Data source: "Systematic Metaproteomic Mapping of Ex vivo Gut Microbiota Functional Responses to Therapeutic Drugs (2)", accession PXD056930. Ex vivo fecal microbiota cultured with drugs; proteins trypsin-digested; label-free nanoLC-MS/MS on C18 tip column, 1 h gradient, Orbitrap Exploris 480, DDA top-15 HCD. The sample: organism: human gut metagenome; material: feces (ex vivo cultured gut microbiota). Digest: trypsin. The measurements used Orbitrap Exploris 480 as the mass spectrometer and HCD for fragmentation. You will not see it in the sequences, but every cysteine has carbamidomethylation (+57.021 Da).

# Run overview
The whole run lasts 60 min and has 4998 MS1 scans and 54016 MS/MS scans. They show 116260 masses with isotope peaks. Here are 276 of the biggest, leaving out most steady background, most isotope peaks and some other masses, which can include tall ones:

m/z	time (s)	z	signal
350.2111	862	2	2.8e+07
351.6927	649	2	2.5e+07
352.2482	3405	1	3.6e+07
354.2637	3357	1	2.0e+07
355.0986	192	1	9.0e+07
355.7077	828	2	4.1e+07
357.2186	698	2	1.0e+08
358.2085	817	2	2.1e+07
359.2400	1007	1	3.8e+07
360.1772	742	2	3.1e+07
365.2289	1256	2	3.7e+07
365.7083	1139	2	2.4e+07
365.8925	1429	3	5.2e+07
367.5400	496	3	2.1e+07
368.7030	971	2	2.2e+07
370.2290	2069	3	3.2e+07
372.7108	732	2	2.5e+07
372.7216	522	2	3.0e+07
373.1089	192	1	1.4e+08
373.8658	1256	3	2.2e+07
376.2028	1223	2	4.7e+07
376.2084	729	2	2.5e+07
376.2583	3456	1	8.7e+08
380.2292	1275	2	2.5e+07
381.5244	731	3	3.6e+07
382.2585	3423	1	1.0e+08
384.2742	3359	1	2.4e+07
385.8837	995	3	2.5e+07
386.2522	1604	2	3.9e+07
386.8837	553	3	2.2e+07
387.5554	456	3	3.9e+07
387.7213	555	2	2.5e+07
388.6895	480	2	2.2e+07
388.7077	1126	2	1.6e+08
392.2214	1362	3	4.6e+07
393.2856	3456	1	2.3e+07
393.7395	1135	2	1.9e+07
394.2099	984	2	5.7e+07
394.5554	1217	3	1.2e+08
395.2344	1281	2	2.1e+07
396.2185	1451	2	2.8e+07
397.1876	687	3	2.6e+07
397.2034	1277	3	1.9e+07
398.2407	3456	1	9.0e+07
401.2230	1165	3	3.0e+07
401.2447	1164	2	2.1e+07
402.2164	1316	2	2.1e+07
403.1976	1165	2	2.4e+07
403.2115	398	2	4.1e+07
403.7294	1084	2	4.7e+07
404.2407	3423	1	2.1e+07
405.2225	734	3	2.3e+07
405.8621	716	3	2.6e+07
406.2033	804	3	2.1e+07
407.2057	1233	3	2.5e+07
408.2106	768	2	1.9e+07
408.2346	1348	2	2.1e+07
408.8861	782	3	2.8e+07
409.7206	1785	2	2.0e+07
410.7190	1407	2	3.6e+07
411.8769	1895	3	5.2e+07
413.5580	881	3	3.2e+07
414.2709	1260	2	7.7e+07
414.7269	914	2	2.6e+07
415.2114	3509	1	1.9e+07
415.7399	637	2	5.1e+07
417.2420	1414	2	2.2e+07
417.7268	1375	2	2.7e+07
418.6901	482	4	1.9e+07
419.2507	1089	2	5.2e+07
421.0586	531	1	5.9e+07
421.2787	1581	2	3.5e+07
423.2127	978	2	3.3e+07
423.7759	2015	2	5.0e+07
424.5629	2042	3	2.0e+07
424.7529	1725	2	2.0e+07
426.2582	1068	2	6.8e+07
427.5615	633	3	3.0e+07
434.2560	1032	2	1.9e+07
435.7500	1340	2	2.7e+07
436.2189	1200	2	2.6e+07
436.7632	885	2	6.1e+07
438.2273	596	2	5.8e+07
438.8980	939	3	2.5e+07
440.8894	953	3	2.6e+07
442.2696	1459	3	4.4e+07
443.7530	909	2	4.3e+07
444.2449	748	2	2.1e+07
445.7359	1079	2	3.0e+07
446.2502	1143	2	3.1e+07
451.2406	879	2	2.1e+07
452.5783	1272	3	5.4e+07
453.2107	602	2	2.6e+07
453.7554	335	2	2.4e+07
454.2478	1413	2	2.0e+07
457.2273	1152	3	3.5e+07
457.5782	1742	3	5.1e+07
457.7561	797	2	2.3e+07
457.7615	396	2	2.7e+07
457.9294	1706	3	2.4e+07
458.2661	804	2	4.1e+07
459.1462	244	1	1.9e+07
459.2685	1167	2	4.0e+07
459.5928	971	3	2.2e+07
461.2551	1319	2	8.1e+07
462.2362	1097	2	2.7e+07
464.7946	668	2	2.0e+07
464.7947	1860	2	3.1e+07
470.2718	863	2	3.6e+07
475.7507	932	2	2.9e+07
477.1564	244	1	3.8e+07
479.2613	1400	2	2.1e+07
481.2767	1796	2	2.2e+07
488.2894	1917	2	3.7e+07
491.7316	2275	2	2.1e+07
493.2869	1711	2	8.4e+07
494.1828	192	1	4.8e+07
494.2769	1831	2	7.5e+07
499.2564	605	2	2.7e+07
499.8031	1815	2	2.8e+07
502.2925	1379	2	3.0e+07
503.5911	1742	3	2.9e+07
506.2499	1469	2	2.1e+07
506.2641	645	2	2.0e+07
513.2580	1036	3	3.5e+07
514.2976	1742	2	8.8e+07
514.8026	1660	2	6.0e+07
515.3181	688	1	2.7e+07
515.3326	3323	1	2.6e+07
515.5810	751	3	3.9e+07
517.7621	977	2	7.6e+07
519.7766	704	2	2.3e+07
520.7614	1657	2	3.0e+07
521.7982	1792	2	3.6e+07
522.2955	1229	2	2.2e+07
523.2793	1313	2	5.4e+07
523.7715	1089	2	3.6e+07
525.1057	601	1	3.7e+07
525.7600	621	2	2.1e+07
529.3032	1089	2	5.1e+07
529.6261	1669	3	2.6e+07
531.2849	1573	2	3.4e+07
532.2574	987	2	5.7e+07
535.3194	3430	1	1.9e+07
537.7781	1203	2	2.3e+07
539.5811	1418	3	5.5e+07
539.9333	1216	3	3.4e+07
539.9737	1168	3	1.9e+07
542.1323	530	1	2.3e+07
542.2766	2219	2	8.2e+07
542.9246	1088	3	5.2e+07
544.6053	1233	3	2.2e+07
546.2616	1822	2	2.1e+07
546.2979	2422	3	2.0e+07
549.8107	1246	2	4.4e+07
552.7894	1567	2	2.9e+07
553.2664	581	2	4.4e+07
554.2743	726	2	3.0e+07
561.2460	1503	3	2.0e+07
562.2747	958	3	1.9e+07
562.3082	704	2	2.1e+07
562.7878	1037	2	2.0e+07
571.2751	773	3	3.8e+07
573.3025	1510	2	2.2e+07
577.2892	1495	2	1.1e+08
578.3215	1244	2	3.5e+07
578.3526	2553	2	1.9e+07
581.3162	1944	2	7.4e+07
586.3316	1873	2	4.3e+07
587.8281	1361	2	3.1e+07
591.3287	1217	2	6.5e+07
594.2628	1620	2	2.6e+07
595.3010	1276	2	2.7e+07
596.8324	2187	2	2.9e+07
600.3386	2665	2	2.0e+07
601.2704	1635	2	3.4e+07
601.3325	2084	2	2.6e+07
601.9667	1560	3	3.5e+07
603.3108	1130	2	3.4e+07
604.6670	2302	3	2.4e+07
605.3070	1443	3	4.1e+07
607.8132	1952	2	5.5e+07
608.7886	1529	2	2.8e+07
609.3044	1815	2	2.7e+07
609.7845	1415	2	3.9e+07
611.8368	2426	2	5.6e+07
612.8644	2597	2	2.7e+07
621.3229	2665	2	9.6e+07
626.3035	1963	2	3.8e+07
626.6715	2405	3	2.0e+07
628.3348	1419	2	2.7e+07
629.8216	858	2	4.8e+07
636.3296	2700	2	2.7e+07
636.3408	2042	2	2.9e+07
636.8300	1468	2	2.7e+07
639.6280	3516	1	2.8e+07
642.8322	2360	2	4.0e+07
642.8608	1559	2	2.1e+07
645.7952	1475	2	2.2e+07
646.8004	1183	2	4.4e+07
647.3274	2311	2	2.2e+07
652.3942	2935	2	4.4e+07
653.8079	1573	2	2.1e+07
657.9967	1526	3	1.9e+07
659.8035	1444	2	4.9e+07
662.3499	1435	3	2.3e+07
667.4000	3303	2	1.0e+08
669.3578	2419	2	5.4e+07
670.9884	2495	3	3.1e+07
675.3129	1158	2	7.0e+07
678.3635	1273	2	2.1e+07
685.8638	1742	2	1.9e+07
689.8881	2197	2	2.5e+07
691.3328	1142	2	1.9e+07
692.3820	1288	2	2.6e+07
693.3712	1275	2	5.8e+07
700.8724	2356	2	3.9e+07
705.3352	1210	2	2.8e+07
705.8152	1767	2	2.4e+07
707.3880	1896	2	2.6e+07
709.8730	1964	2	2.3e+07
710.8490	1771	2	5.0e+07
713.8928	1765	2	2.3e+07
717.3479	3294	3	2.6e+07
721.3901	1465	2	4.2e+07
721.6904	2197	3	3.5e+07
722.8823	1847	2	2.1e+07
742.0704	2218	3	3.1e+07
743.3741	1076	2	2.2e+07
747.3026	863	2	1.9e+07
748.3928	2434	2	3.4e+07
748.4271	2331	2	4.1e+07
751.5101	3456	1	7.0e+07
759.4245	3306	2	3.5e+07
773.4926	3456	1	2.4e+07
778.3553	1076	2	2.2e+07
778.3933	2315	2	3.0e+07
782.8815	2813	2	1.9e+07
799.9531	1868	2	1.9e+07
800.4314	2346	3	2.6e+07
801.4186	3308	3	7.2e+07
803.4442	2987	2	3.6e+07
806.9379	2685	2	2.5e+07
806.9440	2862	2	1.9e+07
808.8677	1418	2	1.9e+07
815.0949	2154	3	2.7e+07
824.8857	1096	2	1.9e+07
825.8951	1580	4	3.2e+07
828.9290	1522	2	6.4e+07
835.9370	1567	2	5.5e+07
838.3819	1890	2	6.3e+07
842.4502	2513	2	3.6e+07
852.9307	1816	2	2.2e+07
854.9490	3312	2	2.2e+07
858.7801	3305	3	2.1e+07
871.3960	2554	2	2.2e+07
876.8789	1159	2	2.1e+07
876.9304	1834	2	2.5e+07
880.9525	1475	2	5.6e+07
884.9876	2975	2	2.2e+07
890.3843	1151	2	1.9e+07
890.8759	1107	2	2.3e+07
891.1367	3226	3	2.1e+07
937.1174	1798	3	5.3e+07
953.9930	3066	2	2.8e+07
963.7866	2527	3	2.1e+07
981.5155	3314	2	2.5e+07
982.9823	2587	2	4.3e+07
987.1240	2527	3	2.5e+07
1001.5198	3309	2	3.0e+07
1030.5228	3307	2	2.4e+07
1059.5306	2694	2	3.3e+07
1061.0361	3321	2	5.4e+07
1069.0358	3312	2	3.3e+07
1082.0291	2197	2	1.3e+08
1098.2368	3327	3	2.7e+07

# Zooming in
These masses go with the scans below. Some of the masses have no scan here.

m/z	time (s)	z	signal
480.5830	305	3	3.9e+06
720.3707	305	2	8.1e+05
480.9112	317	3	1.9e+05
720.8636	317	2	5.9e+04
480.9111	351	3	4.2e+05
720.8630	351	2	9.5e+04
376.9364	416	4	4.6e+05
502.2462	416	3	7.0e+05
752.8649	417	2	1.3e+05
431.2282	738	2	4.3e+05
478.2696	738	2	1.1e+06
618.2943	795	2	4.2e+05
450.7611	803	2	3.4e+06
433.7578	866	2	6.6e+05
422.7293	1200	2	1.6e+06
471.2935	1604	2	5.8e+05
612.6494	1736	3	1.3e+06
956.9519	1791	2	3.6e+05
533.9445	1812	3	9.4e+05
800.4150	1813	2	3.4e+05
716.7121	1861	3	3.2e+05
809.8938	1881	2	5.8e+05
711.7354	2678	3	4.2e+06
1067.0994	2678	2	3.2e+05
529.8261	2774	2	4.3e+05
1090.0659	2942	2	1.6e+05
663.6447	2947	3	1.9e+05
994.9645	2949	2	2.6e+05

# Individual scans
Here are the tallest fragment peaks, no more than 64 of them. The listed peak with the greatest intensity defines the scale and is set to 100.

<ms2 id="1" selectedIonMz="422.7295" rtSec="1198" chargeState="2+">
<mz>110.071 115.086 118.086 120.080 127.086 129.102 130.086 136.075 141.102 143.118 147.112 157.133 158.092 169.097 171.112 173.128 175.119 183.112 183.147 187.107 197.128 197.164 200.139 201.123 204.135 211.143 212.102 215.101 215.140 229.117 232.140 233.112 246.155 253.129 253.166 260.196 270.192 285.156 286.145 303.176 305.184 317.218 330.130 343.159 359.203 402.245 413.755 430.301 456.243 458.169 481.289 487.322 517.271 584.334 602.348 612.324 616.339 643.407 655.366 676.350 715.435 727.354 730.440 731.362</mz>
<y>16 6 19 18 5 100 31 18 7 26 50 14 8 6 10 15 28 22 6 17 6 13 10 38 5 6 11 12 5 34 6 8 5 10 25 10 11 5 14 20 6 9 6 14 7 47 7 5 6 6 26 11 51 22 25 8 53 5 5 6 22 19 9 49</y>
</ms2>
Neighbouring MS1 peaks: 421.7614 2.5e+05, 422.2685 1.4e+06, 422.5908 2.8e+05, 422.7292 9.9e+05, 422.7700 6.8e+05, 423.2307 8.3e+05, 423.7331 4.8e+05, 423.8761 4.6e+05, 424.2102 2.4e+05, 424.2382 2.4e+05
Best hit: LDVDVAGR, probability 99%
Labelled peaks: 158.092 [y1-NH3] | 175.119 [y1] | 201.123 [a2] | 229.117 [b2] | 232.140 [y2] | 303.176 [y3] | 330.130 [int(DVD)] | 343.159 [int(DVAG)] | 402.245 [y4] | 517.271 [y5] | 616.339 [y6] | 731.362 [y7]

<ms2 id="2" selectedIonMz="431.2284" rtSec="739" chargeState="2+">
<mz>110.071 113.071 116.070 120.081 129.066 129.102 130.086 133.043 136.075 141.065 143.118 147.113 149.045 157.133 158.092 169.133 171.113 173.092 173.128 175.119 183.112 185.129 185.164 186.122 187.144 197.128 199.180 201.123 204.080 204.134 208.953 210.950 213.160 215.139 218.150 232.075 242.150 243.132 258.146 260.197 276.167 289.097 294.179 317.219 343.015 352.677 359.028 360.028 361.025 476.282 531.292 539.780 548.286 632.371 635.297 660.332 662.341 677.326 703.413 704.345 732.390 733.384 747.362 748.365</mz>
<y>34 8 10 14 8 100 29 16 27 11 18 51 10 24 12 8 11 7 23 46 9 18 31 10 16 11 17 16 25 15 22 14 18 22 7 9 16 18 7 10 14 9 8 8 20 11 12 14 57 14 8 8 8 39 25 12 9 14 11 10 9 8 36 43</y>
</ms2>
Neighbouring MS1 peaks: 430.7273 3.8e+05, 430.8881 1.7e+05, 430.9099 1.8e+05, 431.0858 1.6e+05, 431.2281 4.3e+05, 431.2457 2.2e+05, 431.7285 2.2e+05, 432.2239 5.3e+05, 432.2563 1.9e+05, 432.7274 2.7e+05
Best hit: IAEACGIK, probability 99%
Labelled peaks: 129.102 [y1-H2O] | 130.086 [y1-NH3] | 133.043 [imm C(cam)] | 147.113 [y1] | 157.133 [a2] | 185.129 [b2] | 260.197 [y2] | 317.219 [y3] | 548.286 [y5] | 677.326 [y6] | 748.365 [y7]

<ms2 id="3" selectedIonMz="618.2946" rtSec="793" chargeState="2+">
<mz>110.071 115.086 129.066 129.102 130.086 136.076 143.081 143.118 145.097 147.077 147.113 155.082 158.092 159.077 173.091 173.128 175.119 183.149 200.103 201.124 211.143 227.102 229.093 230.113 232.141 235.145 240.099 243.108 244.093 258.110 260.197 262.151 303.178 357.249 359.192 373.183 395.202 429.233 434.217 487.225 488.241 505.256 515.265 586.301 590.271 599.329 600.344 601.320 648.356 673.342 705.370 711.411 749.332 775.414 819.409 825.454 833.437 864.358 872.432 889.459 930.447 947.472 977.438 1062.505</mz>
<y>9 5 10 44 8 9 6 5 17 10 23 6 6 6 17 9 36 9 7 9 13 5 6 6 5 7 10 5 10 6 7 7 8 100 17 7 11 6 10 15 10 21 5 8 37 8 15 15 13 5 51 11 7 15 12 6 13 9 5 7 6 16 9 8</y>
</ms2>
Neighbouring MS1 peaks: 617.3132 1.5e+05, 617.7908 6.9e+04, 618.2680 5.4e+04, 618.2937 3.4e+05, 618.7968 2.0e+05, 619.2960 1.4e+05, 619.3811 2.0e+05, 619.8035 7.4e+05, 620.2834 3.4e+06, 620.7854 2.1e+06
Best hit: SSNNQSLAMQR, probability 99%
Labelled peaks: 147.077 [a2] | 158.092 [y1-NH3] | 175.119 [y1] | 303.178 [y2] | 434.217 [y3] | 505.256 [y4] | 705.370 [y6] | 833.437 [y7] | 930.447 [y8-NH3] | 947.472 [y8]

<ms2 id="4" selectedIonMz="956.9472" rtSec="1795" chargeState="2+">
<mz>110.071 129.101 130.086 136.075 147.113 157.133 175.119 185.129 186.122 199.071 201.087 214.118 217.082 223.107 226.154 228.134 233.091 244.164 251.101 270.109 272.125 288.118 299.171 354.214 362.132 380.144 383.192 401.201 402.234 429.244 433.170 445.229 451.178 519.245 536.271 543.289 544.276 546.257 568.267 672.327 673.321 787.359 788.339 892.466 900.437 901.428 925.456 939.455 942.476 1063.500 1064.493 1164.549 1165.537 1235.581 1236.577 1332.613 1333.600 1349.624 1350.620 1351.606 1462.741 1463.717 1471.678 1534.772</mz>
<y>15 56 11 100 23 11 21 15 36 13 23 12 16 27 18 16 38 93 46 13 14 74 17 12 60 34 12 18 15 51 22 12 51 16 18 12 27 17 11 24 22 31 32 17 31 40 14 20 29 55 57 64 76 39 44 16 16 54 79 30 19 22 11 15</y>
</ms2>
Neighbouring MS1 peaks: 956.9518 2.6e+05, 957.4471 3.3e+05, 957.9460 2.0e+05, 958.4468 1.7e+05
Best hit: YSEALNATYLDENGQPK, probability 99%
Labelled peaks: 129.101 [y1-H2O] | 130.086 [y1-NH3] | 136.075 [imm Y] | 147.113 [y1] | 157.133 [int(AL-CO)] | 185.129 [int(AL)] | 199.071 [int(SE-H2O)] | 201.087 [int(EA)] | 217.082 [int(SE)] | 223.107 [a2] | 226.154 [y2-H2O] | 228.134 [int(LN)] | 233.091 [b2-H2O] | 244.164 [y2] | 251.101 [b2] | 270.109 [int(SEA-H2O)] | 288.118 [int(SEA)] | 299.171 [int(ALN)] | 354.214 [y3-H2O] | 362.132 [b3-H2O] | 380.144 [b3] | 401.201 [int(SEAL)] | 429.244 [y4] | 433.170 [b4-H2O] | 451.178 [b4] | 543.289 [y5] | 546.257 [b5-H2O] | 672.327 [y6] | 787.359 [y7] | 900.437 [y8] | 1063.500 [y9] | 1164.549 [y10] | 1235.581 [y11] | 1236.577 [y11 13C] | 1332.613 [y12-NH3] | 1349.624 [y12] | 1350.620 [y12 13C]

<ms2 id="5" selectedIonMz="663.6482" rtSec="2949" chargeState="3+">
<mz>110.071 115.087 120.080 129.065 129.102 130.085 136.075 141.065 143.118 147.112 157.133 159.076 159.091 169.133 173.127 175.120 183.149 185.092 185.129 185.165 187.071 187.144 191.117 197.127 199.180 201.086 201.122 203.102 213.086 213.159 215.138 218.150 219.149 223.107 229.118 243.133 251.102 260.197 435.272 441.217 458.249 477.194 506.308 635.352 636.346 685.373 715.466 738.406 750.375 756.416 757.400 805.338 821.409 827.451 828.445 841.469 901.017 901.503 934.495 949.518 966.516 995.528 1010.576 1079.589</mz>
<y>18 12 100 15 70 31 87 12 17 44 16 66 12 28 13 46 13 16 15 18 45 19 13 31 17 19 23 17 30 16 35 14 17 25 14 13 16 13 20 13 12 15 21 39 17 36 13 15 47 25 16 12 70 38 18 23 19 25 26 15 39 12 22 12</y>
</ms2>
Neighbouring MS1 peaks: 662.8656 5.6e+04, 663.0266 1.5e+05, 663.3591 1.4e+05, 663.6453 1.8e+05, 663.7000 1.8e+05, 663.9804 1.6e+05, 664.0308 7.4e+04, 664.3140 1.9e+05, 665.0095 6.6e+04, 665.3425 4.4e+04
Best hit: YSPDYTAEQLADEAFLR, probability 99%
Labelled peaks: 120.080 [imm F] | 136.075 [imm Y] | 175.120 [y1] | 223.107 [a2] | 251.102 [b2] | 435.272 [y3] | 477.194 [int(PDYT)] | 506.308 [y4] | 635.352 [y5] | 750.375 [y6] | 821.409 [y7] | 934.495 [y8]

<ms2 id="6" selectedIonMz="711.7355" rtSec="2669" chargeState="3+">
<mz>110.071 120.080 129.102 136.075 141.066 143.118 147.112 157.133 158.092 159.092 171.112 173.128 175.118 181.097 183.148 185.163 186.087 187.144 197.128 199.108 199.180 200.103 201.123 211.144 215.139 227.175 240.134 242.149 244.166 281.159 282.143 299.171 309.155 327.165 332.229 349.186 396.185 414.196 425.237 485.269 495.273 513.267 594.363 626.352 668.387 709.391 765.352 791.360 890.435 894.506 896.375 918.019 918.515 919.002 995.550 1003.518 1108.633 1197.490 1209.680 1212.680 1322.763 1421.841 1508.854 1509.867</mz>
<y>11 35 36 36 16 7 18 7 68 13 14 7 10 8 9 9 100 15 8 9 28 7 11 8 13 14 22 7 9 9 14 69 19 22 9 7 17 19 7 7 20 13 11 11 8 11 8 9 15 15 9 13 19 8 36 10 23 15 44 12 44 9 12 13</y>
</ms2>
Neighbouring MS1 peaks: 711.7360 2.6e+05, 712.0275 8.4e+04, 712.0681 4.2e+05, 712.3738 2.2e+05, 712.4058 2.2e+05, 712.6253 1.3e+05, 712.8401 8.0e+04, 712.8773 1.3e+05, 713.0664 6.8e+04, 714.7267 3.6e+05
Best hit: NAIPTQSVLTITSNVVYGKK, probability 99%
Labelled peaks: 129.102 [y1-H2O] | 136.075 [imm Y] | 147.112 [y1] | 158.092 [a2] | 171.112 [int(PT-CO)] | 181.097 [int(PT-H2O)] | 183.148 [int(IP-CO)] | 186.087 [b2] | 187.144 [int(LT-CO)] | 197.128 [int(LT-H2O)] | 199.108 [int(PT)] | 211.144 [int(IP)] | 215.139 [int(LT)] | 281.159 [b3-H2O] | 282.143 [b3-NH3] | 299.171 [b3] | 309.155 [int(PTQ-H2O)] | 327.165 [int(PTQ)] | 332.229 [y3] | 349.186 [int(YGK)] | 414.196 [int(PTQS)] | 513.267 [int(PTQSV)] | 594.363 [y5] | 626.352 [int(PTQSVL)] | 894.506 [y8] | 918.019 [y17^2] | 918.515 [y17^2 13C] | 995.550 [y9] | 1108.633 [y10] | 1209.680 [y11] | 1322.763 [y12] | 1421.841 [y13] | 1508.854 [y14] | 1509.867 [y14 13C]

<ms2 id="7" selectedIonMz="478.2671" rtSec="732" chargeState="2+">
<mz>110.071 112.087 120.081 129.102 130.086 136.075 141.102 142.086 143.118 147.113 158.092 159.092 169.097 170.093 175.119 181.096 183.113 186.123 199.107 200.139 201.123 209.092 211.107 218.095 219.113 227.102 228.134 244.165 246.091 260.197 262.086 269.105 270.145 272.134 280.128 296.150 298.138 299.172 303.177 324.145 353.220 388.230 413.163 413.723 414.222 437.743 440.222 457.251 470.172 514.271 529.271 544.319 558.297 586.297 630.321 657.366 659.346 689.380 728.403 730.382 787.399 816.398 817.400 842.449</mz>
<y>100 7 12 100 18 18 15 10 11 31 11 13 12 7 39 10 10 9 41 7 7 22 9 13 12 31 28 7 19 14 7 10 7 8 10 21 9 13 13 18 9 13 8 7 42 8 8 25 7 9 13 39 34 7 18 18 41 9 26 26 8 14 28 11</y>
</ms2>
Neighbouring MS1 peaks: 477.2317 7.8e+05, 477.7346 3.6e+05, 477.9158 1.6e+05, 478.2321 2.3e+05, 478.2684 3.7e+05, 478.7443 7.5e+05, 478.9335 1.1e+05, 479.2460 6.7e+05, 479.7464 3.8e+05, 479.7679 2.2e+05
Best hit: LNAVTPGQR, probability 99%
Labelled peaks: 112.087 [imm R-NH3] | 158.092 [y1-NH3] | 175.119 [y1] | 200.139 [a2] | 211.107 [b2-NH3] | 228.134 [b2] | 299.172 [b3] | 303.177 [y2] | 440.222 [y4-NH3] | 457.251 [y4] | 558.297 [y5] | 657.366 [y6] | 728.403 [y7] | 842.449 [y8]

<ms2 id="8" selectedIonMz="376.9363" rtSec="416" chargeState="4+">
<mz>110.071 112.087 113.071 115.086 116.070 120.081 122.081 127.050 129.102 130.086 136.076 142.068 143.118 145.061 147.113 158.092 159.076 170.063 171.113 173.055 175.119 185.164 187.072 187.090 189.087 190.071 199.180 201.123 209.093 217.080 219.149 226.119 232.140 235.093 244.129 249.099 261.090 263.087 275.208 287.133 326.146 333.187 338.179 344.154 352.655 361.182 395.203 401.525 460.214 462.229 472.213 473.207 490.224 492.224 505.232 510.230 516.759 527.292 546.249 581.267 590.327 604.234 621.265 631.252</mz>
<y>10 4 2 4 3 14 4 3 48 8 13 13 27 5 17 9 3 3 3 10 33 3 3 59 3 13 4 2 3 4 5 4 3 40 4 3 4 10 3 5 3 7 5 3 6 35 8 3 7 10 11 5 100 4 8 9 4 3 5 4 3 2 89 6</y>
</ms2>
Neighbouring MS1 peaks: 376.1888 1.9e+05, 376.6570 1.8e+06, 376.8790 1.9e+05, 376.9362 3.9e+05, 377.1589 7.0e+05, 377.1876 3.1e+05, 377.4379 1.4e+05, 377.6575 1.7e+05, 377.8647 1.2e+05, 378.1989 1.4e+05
Best hit: GLDKDEQEKETGR, probability 90%
Labelled peaks: 112.087 [imm R-NH3] | 143.118 [a2] | 158.092 [y1-NH3] | 171.113 [b2] | 175.119 [y1] | 232.140 [y2] | 333.187 [y3] | 462.229 [y4] | 546.249 [y9^2] | 590.327 [y5]

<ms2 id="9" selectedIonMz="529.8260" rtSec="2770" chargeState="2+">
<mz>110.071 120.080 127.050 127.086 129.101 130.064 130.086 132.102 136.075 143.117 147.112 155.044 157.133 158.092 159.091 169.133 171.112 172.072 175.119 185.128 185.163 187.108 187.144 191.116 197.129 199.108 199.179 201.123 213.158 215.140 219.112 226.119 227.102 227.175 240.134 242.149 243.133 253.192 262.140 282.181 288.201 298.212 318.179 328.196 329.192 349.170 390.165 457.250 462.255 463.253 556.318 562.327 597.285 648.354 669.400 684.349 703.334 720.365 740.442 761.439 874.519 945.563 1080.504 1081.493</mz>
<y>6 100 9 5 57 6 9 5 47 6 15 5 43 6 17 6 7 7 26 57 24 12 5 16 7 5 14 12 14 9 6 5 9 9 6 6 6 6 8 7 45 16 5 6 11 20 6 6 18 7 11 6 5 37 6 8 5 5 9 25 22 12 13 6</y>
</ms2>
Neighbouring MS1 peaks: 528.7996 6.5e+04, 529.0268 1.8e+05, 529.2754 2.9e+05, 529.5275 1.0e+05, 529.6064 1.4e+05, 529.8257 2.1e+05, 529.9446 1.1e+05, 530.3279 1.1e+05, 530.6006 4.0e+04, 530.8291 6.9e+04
Best hit: LALLSVLSDK, probability 99%
Labelled peaks: 129.101 [y1-H2O] | 130.086 [y1-NH3] | 147.112 [y1] | 157.133 [a2] | 185.128 [b2] | 262.140 [y2] | 298.212 [b3] | 349.170 [y3] | 462.255 [y4] | 648.354 [y6] | 761.439 [y7] | 874.519 [y8] | 945.563 [y9]

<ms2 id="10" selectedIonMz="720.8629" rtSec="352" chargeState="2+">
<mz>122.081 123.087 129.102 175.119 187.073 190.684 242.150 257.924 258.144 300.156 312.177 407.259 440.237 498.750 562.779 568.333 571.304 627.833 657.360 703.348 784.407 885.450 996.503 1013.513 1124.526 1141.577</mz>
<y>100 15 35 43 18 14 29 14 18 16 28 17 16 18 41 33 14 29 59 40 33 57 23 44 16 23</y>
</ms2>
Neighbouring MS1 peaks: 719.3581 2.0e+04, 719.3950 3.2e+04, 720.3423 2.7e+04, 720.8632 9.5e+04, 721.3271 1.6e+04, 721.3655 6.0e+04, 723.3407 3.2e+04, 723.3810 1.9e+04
Best hit: ADIQQTTN[Deamidated]KQHR, probability 98%
Labelled peaks: 175.119 [y1] | 187.073 [b2] | 242.150 [int(IQ)] | 300.156 [b3] | 312.177 [y2] | 440.237 [y3] | 498.750 [y8-NH3^2] | 562.779 [y9-NH3^2] | 568.333 [y4] | 627.833 [y10^2] | 784.407 [y6] | 885.450 [y7] | 1013.513 [y8] | 1141.577 [y9]

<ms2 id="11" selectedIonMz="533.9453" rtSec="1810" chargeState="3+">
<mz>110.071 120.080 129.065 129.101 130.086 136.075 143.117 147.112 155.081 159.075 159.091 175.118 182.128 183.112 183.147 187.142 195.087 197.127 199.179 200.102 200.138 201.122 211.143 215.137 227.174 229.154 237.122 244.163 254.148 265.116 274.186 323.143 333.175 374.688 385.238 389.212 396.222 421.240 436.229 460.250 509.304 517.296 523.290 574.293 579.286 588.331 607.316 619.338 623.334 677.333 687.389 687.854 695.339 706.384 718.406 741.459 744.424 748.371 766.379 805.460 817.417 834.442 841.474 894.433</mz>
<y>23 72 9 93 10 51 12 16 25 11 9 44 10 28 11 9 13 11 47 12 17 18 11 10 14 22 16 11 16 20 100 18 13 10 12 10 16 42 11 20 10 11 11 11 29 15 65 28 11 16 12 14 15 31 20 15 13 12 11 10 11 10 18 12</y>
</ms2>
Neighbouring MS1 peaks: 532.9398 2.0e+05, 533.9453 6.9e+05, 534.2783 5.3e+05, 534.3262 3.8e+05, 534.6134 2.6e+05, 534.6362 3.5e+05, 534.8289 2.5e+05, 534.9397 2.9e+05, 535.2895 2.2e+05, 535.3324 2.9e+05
Best hit: GHQLTGTAQVFADVR, probability 99%
Labelled peaks: 110.071 [imm H] | 120.080 [imm F] | 175.118 [y1] | 195.087 [b2] | 274.186 [y2] | 323.143 [b3] | 374.688 [b8-H2O^2] | 389.212 [y3] | 436.229 [b4] | 460.250 [y4] | 574.293 [y11-NH3^2] | 607.316 [y5] | 677.333 [b7-H2O] | 695.339 [b7] | 706.384 [y6] | 748.371 [b8-H2O] | 766.379 [b8] | 817.417 [y7-NH3] | 834.442 [y7] | 894.433 [b9]

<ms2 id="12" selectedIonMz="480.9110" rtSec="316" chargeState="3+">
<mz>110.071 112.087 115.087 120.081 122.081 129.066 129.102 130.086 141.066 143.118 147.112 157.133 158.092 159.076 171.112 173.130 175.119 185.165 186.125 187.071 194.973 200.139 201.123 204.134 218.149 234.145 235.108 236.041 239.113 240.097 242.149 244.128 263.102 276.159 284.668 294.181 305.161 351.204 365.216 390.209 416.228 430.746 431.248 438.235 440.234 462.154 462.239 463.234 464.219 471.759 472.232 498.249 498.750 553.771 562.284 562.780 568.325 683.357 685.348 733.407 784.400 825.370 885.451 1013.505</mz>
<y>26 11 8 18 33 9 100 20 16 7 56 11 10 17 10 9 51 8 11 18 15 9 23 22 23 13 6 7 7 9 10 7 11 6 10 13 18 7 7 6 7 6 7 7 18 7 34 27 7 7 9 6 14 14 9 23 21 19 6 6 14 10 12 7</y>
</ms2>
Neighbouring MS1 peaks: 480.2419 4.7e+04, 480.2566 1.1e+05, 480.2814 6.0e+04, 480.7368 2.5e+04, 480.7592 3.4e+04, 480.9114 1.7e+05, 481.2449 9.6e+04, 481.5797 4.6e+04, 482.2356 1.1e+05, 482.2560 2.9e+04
Same neutral mass as scan 10, in a different charge state. The peaks in common include scan 10's b2, y1, y3, y4, y6, y7 and y8.
Best hit: ADIQQTTN[Deamidated]KQHR, probability 99%
Labelled peaks: 110.071 [imm H] | 112.087 [imm R-NH3] | 158.092 [y1-NH3] | 159.076 [a2] | 175.119 [y1] | 187.071 [b2] | 276.159 [y4-NH3^2] | 284.668 [y4^2] | 440.234 [y3] | 498.249 [y8-H2O^2] | 498.750 [y8-NH3^2] | 562.284 [y9-H2O^2] | 562.780 [y9-NH3^2] | 568.325 [y4] | 683.357 [y5] | 685.348 [y11^2] | 784.400 [y6] | 885.451 [y7] | 1013.505 [y8]

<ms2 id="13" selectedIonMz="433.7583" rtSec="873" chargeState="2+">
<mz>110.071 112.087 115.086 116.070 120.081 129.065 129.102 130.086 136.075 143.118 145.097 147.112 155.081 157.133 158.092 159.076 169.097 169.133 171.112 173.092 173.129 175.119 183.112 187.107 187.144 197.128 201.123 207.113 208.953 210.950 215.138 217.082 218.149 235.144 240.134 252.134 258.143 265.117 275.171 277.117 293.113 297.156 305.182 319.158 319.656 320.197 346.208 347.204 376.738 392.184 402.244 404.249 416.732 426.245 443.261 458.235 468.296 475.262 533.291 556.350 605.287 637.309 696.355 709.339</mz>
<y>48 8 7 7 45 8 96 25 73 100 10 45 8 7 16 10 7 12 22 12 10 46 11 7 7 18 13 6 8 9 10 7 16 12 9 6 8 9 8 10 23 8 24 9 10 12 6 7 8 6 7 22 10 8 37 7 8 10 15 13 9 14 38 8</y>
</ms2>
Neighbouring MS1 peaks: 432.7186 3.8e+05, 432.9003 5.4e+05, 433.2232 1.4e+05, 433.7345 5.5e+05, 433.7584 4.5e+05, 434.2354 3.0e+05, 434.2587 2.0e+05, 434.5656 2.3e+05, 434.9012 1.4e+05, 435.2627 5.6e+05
Best hit: NPVLPAQK, probability 90%
Labelled peaks: 129.102 [y1-H2O] | 130.086 [y1-NH3] | 147.112 [y1] | 258.143 [y2-NH3] | 275.171 [y2] | 346.208 [y3] | 376.738 [y7^2] | 443.261 [y4] | 556.350 [y5]

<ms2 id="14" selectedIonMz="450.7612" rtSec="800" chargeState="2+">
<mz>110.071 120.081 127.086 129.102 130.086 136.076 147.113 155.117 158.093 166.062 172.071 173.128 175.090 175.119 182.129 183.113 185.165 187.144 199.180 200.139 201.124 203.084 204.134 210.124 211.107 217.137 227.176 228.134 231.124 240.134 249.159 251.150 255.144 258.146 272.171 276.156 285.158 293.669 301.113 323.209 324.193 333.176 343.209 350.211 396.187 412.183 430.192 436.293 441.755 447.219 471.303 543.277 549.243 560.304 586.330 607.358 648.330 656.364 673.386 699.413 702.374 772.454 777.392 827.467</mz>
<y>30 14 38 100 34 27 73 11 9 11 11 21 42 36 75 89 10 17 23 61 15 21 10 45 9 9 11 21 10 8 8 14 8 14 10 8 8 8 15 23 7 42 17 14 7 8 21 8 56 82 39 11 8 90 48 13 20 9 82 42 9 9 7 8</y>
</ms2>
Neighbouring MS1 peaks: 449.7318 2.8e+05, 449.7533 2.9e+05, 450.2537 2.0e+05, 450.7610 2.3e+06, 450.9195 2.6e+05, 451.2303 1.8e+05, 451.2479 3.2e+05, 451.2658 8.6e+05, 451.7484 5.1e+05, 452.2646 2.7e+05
Best hit: QVIINGEK, probability 99%
Labelled peaks: 129.102 [y1-H2O] | 130.086 [y1-NH3] | 147.113 [y1] | 172.071 [int(NG)] | 199.180 [int(II-CO)] | 200.139 [a2] | 210.124 [b2-H2O] | 211.107 [b2-NH3] | 227.176 [int(II)] | 228.134 [b2] | 258.146 [y2-H2O] | 276.156 [y2] | 285.158 [int(ING)] | 301.113 [int(NGE)] | 323.209 [b3-H2O] | 324.193 [b3-NH3] | 333.176 [y3] | 430.192 [y4-NH3] | 436.293 [b4-H2O] | 441.755 [precursor-H2O^2] | 447.219 [y4] | 543.277 [y5-NH3] | 560.304 [y5] | 607.358 [b6-H2O] | 656.364 [y6-NH3] | 673.386 [y6] | 772.454 [y7]

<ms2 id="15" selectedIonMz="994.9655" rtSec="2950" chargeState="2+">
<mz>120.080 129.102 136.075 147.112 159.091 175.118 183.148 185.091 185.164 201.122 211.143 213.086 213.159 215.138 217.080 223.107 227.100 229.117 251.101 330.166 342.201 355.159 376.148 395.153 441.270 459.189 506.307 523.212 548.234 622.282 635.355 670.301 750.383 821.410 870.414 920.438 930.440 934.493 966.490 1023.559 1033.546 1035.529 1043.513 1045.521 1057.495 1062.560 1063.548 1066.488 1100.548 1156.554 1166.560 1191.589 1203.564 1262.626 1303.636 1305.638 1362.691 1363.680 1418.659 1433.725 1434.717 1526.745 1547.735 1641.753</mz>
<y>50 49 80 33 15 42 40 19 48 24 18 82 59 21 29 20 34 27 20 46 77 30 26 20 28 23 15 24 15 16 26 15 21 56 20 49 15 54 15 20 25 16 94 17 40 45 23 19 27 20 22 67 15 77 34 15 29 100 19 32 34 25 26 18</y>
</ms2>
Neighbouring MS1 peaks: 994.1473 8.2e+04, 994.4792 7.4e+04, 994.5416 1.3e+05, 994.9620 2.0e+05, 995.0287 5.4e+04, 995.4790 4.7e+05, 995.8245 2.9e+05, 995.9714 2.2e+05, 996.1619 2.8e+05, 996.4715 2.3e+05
Same neutral mass as scan 5, at another charge and at about the same time. The peaks in common include that scan's b2, y1, y4, y5, y6, y7 and y8.
Best hit: YSPDYTAEQLADEAFLR, probability 99%
Labelled peaks: 120.080 [imm F] | 136.075 [imm Y] | 175.118 [y1] | 223.107 [a2] | 251.101 [b2] | 376.148 [int(PDY)] | 506.307 [y4] | 548.234 [int(PDYTA)] | 635.355 [y5] | 750.383 [y6] | 821.410 [y7] | 934.493 [y8] | 1045.521 [y9-NH3] | 1062.560 [y9] | 1191.589 [y10] | 1262.626 [y11] | 1363.680 [y12] | 1526.745 [y13] | 1641.753 [y14]

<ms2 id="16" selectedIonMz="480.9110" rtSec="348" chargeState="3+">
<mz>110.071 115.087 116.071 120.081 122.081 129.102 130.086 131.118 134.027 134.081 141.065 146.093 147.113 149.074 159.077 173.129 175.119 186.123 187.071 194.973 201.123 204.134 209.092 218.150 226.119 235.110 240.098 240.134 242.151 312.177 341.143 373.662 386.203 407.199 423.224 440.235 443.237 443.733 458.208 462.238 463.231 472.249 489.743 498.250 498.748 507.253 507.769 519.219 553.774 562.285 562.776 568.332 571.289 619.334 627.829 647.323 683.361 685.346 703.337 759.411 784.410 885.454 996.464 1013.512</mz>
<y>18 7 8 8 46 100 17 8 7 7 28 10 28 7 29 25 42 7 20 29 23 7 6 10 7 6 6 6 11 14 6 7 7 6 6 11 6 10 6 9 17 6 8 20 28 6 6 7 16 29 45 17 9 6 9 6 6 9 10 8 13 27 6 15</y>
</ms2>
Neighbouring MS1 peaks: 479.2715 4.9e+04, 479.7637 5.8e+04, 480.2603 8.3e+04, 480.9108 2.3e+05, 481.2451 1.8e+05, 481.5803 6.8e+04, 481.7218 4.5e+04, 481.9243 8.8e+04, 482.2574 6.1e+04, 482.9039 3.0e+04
The same precursor as scan 12. Recurring here: scan 12's y1, y3, y4, y5, y6, y7, y8 and y11^2.
Best hit: ADIQQTTN[Deamidated]KQHR, probability 99%
Labelled peaks: 110.071 [imm H] | 159.077 [a2] | 175.119 [y1] | 187.071 [b2] | 312.177 [y2] | 440.235 [y3] | 443.237 [y7^2] | 498.250 [y8-H2O^2] | 498.748 [y8-NH3^2] | 507.253 [y8^2] | 562.285 [y9-H2O^2] | 562.776 [y9-NH3^2] | 568.332 [y4] | 571.289 [y9^2] | 627.829 [y10^2] | 683.361 [y5] | 685.346 [y11^2] | 784.410 [y6] | 885.454 [y7] | 1013.512 [y8]

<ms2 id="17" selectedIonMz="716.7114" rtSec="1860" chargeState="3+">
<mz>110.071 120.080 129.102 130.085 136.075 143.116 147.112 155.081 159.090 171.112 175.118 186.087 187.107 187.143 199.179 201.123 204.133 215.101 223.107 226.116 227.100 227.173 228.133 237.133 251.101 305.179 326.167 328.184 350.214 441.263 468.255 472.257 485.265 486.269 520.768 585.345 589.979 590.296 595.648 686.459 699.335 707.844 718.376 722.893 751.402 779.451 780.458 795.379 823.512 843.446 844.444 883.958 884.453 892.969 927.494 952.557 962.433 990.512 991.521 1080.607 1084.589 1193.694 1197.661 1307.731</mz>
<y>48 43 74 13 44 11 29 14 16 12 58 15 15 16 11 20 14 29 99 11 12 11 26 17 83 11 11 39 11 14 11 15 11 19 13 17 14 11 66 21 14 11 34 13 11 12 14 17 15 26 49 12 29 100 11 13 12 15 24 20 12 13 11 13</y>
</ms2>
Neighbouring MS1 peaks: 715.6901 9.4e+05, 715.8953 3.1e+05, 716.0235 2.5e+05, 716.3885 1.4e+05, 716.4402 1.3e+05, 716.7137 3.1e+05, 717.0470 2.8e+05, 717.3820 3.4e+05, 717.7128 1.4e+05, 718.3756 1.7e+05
Best hit: no peptide assigned

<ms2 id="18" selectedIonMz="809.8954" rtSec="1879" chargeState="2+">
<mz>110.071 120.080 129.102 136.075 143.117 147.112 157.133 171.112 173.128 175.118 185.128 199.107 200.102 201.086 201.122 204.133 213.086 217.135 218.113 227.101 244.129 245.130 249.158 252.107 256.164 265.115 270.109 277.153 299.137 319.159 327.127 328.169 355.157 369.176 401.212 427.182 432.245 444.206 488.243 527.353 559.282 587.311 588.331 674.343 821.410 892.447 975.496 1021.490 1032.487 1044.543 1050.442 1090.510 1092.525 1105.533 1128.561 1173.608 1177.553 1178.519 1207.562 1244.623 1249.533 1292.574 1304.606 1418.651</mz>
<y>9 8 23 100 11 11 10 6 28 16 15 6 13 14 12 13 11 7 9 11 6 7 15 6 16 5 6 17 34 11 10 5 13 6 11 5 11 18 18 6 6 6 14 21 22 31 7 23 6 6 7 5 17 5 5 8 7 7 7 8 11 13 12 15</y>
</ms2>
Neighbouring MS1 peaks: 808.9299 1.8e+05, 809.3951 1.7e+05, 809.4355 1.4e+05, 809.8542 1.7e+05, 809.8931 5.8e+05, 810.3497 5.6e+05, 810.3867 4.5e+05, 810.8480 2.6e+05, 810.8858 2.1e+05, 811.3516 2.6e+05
Best hit: SLGGPDAEAFSVSPER, probability 90%
Labelled peaks: 120.080 [imm F] | 173.128 [a2] | 175.118 [y1] | 201.122 [b2] | 270.109 [int(GPD)] | 327.127 [int(GGPD)] | 401.212 [y3] | 488.243 [y4] | 587.311 [y5] | 674.343 [y6] | 821.410 [y7] | 892.447 [y8] | 1021.490 [y9] | 1092.525 [y10] | 1207.562 [y11] | 1304.606 [y12] | 1418.651 [y14]

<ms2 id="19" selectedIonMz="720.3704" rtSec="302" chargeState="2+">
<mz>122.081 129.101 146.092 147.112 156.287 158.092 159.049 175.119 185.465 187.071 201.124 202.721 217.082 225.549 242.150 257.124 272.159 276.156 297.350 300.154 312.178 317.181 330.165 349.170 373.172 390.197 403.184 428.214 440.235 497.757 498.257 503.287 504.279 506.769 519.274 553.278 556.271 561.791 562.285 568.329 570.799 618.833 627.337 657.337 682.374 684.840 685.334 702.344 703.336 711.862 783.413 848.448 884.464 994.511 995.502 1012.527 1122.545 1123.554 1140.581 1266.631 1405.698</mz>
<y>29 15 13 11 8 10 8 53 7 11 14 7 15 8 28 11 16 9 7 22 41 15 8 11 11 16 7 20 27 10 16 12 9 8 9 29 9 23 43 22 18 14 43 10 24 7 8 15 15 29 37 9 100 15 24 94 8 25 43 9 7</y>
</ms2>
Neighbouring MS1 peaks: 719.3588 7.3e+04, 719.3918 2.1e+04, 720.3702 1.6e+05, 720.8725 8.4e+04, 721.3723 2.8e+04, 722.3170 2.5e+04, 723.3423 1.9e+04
Relative to scan 12, this peptide measures about 0.98 Da lighter. Recurring here: that scan's b2, y1, y3 and y4. Moved by the same mass, divided by the ion's charge: that scan's y5 to 682.374, y6 to 783.413, y7 to 884.464, y8 to 1012.527, y11^2 to 684.840.
Best hit: ADIQQTTNKQHR, probability 99%
Labelled peaks: 158.092 [y1-NH3] | 175.119 [y1] | 187.071 [b2] | 242.150 [int(IQ)] | 257.124 [int(QQ)] | 272.159 [a3] | 300.154 [b3] | 312.178 [y2] | 428.214 [b4] | 440.235 [y3] | 497.757 [y8-H2O^2] | 498.257 [y8-NH3^2] | 506.769 [y8^2] | 556.271 [b5] | 561.791 [y9-H2O^2] | 562.285 [y9-NH3^2] | 568.329 [y4] | 570.799 [y9^2] | 618.833 [y10-NH3^2] | 627.337 [y10^2] | 682.374 [y5] | 684.840 [y11^2] | 711.862 [precursor-NH3^2] | 783.413 [y6] | 884.464 [y7] | 994.511 [y8-H2O] | 995.502 [y8-NH3] | 1012.527 [y8] | 1123.554 [y9-NH3] | 1140.581 [y9]

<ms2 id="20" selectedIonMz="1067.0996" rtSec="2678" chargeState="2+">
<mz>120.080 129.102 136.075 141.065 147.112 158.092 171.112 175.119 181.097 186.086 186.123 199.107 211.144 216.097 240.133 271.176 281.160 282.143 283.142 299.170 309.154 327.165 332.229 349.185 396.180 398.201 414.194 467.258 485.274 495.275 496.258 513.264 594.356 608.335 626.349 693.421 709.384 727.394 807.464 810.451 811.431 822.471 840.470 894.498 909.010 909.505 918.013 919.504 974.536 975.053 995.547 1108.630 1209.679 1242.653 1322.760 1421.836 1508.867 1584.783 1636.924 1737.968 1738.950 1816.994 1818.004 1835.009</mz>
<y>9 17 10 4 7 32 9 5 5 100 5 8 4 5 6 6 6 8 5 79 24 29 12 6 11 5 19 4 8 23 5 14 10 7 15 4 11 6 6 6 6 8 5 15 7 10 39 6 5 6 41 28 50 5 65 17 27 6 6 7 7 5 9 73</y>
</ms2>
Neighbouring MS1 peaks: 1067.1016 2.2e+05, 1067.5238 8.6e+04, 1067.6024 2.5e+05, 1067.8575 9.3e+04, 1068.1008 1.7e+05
Same neutral mass as scan 6, at another charge and at about the same time. The peaks in common include that scan's y8, y9, y10, y11, y12, y13, y14 and y17^2.
Best hit: NAIPTQSVLTITSNVVYGKK, probability 99%
Labelled peaks: 129.102 [y1-H2O] | 136.075 [imm Y] | 147.112 [y1] | 158.092 [a2] | 171.112 [int(PT-CO)] | 181.097 [int(PT-H2O)] | 186.086 [b2] | 186.123 [int(GK)] | 199.107 [int(PT)] | 211.144 [int(IP)] | 216.097 [int(QS)] | 271.176 [a3] | 281.160 [b3-H2O] | 282.143 [b3-NH3] | 299.170 [b3] | 309.154 [int(PTQ-H2O)] | 327.165 [int(PTQ)] | 332.229 [y3] | 349.185 [int(YGK)] | 414.194 [int(PTQS)] | 513.264 [int(PTQSV)] | 594.356 [y5] | 626.349 [int(PTQSVL)] | 693.421 [y6] | 807.464 [y7] | 810.451 [y15-NH3^2] | 811.431 [b8] | 894.498 [y8] | 909.010 [y17-H2O^2] | 909.505 [y17-NH3^2] | 918.013 [y17^2] | 995.547 [y9] | 1108.630 [y10] | 1209.679 [y11] | 1322.760 [y12] | 1421.836 [y13] | 1508.867 [y14] | 1636.924 [y15] | 1737.968 [y16] | 1816.994 [y17-H2O] | 1818.004 [y17-NH3] | 1835.009 [y17]

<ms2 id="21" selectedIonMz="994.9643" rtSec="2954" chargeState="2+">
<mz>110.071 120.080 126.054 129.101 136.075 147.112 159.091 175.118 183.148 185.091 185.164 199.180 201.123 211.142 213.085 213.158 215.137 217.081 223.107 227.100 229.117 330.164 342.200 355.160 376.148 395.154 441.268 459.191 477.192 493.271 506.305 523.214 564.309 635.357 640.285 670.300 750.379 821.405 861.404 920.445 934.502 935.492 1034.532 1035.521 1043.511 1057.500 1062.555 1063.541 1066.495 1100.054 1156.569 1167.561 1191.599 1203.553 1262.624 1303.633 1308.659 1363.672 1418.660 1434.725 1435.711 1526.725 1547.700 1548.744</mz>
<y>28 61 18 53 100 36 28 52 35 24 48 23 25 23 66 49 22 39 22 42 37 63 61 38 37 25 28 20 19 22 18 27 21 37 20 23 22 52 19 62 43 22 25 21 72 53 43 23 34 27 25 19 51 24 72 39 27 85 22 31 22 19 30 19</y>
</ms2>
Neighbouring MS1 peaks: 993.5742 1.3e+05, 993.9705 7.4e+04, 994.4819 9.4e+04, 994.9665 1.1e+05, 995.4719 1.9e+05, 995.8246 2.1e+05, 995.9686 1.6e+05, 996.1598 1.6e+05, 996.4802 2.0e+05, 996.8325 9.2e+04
The same precursor as scan 15 and at about the same time. Recurring here: scan 15's y6, y7, y8, y9, y10, y11, y12 and y13.
Best hit: YSPDYTAEQLADEAFLR, probability 99%
Labelled peaks: 120.080 [imm F] | 136.075 [imm Y] | 175.118 [y1] | 223.107 [a2] | 376.148 [int(PDY)] | 477.192 [int(PDYT)] | 506.305 [y4] | 635.357 [y5] | 750.379 [y6] | 821.405 [y7] | 861.404 [y15-NH3^2] | 934.502 [y8] | 1062.555 [y9] | 1191.599 [y10] | 1262.624 [y11] | 1363.672 [y12] | 1526.725 [y13]
Probable co-eluting peptide: TDLIEDGTFDGYVAAFQK (2+), giving 147.112 [y1] | 217.081 [b2] | 330.164 [b3] | 493.271 [y4] | 564.309 [y5] | 1418.660 [y13] | 1547.700 [y14]

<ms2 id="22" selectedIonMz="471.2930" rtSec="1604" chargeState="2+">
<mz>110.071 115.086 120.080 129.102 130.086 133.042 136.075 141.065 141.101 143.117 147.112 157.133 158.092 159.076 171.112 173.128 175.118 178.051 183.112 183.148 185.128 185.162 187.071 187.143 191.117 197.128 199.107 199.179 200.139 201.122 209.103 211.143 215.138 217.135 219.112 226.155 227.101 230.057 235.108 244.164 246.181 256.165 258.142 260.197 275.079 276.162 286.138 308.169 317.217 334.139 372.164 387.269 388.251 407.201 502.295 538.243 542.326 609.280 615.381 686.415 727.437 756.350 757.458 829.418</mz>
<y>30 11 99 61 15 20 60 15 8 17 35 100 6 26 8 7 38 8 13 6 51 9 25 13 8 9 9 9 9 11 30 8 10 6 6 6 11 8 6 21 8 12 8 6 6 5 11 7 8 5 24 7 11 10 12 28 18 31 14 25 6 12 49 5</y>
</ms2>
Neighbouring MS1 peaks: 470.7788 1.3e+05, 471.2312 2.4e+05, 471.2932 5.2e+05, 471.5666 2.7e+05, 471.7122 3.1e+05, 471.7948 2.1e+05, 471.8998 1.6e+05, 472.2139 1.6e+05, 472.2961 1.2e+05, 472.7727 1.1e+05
Best hit: ALAALNAGLK, probability 99%
Labelled peaks: 129.102 [y1-H2O] | 130.086 [y1-NH3] | 147.112 [y1] | 157.133 [a2] | 185.128 [b2] | 256.165 [b3] | 260.197 [y2] | 317.217 [y3] | 388.251 [y4] | 502.295 [y5] | 615.381 [y6] | 686.415 [y7] | 757.458 [y8]

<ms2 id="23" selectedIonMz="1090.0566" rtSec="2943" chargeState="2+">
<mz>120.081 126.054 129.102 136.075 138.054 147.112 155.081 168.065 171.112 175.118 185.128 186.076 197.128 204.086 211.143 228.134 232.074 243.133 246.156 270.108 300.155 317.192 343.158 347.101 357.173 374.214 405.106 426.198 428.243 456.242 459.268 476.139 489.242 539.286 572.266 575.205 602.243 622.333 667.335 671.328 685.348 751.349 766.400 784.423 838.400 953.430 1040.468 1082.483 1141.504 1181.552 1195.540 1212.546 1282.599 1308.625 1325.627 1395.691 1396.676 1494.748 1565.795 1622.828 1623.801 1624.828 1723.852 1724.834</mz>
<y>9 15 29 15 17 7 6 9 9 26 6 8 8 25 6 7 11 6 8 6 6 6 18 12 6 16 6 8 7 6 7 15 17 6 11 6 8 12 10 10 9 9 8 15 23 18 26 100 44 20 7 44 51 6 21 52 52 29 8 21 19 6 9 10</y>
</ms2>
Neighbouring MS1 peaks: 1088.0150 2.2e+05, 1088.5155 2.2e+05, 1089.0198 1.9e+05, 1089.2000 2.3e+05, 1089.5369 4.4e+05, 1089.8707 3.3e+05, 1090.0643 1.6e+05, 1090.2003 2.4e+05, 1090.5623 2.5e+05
Best hit: LGGDLTGAVITVPAYFDDAQR, probability 99%
Labelled peaks: 120.081 [imm F] | 136.075 [imm Y] | 171.112 [b2] | 175.118 [y1] | 197.128 [int(VP)] | 228.134 [b3] | 343.158 [b4] | 374.214 [y3] | 456.242 [b5] | 489.242 [y4] | 539.286 [b6-H2O] | 667.335 [b8-H2O] | 685.348 [b8] | 751.349 [y6] | 766.400 [b9-H2O] | 784.423 [b9] | 1082.483 [y9] | 1181.552 [y10] | 1282.599 [y11] | 1395.691 [y12] | 1494.748 [y13] | 1565.795 [y14] | 1622.828 [y15] | 1723.852 [y16]

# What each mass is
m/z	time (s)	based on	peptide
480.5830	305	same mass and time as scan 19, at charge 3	ADIQQTTNKQHR
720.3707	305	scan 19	ADIQQTTNKQHR
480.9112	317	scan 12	ADIQQTTN[Deamidated]KQHR
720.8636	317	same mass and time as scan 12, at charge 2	ADIQQTTN[Deamidated]KQHR
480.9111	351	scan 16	ADIQQTTN[Deamidated]KQHR
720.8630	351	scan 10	ADIQQTTN[Deamidated]KQHR
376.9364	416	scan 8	GLDKDEQEKETGR
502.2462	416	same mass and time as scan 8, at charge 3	GLDKDEQEKETGR
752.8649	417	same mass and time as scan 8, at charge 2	GLDKDEQEKETGR
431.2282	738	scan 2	IAEACGIK
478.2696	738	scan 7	LNAVTPGQR
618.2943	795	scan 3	SSNNQSLAMQR
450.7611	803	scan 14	QVIINGEK
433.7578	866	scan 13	NPVLPAQK
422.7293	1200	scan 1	LDVDVAGR
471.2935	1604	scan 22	ALAALNAGLK
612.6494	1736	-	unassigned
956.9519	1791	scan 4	YSEALNATYLDENGQPK
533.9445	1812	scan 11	GHQLTGTAQVFADVR
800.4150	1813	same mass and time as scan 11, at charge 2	GHQLTGTAQVFADVR
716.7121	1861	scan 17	unassigned
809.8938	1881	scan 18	SLGGPDAEAFSVSPER
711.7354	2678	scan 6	NAIPTQSVLTITSNVVYGKK
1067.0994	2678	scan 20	NAIPTQSVLTITSNVVYGKK
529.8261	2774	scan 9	LALLSVLSDK
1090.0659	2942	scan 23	LGGDLTGAVITVPAYFDDAQR
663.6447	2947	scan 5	YSPDYTAEQLADEAFLR
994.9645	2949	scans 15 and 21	YSPDYTAEQLADEAFLR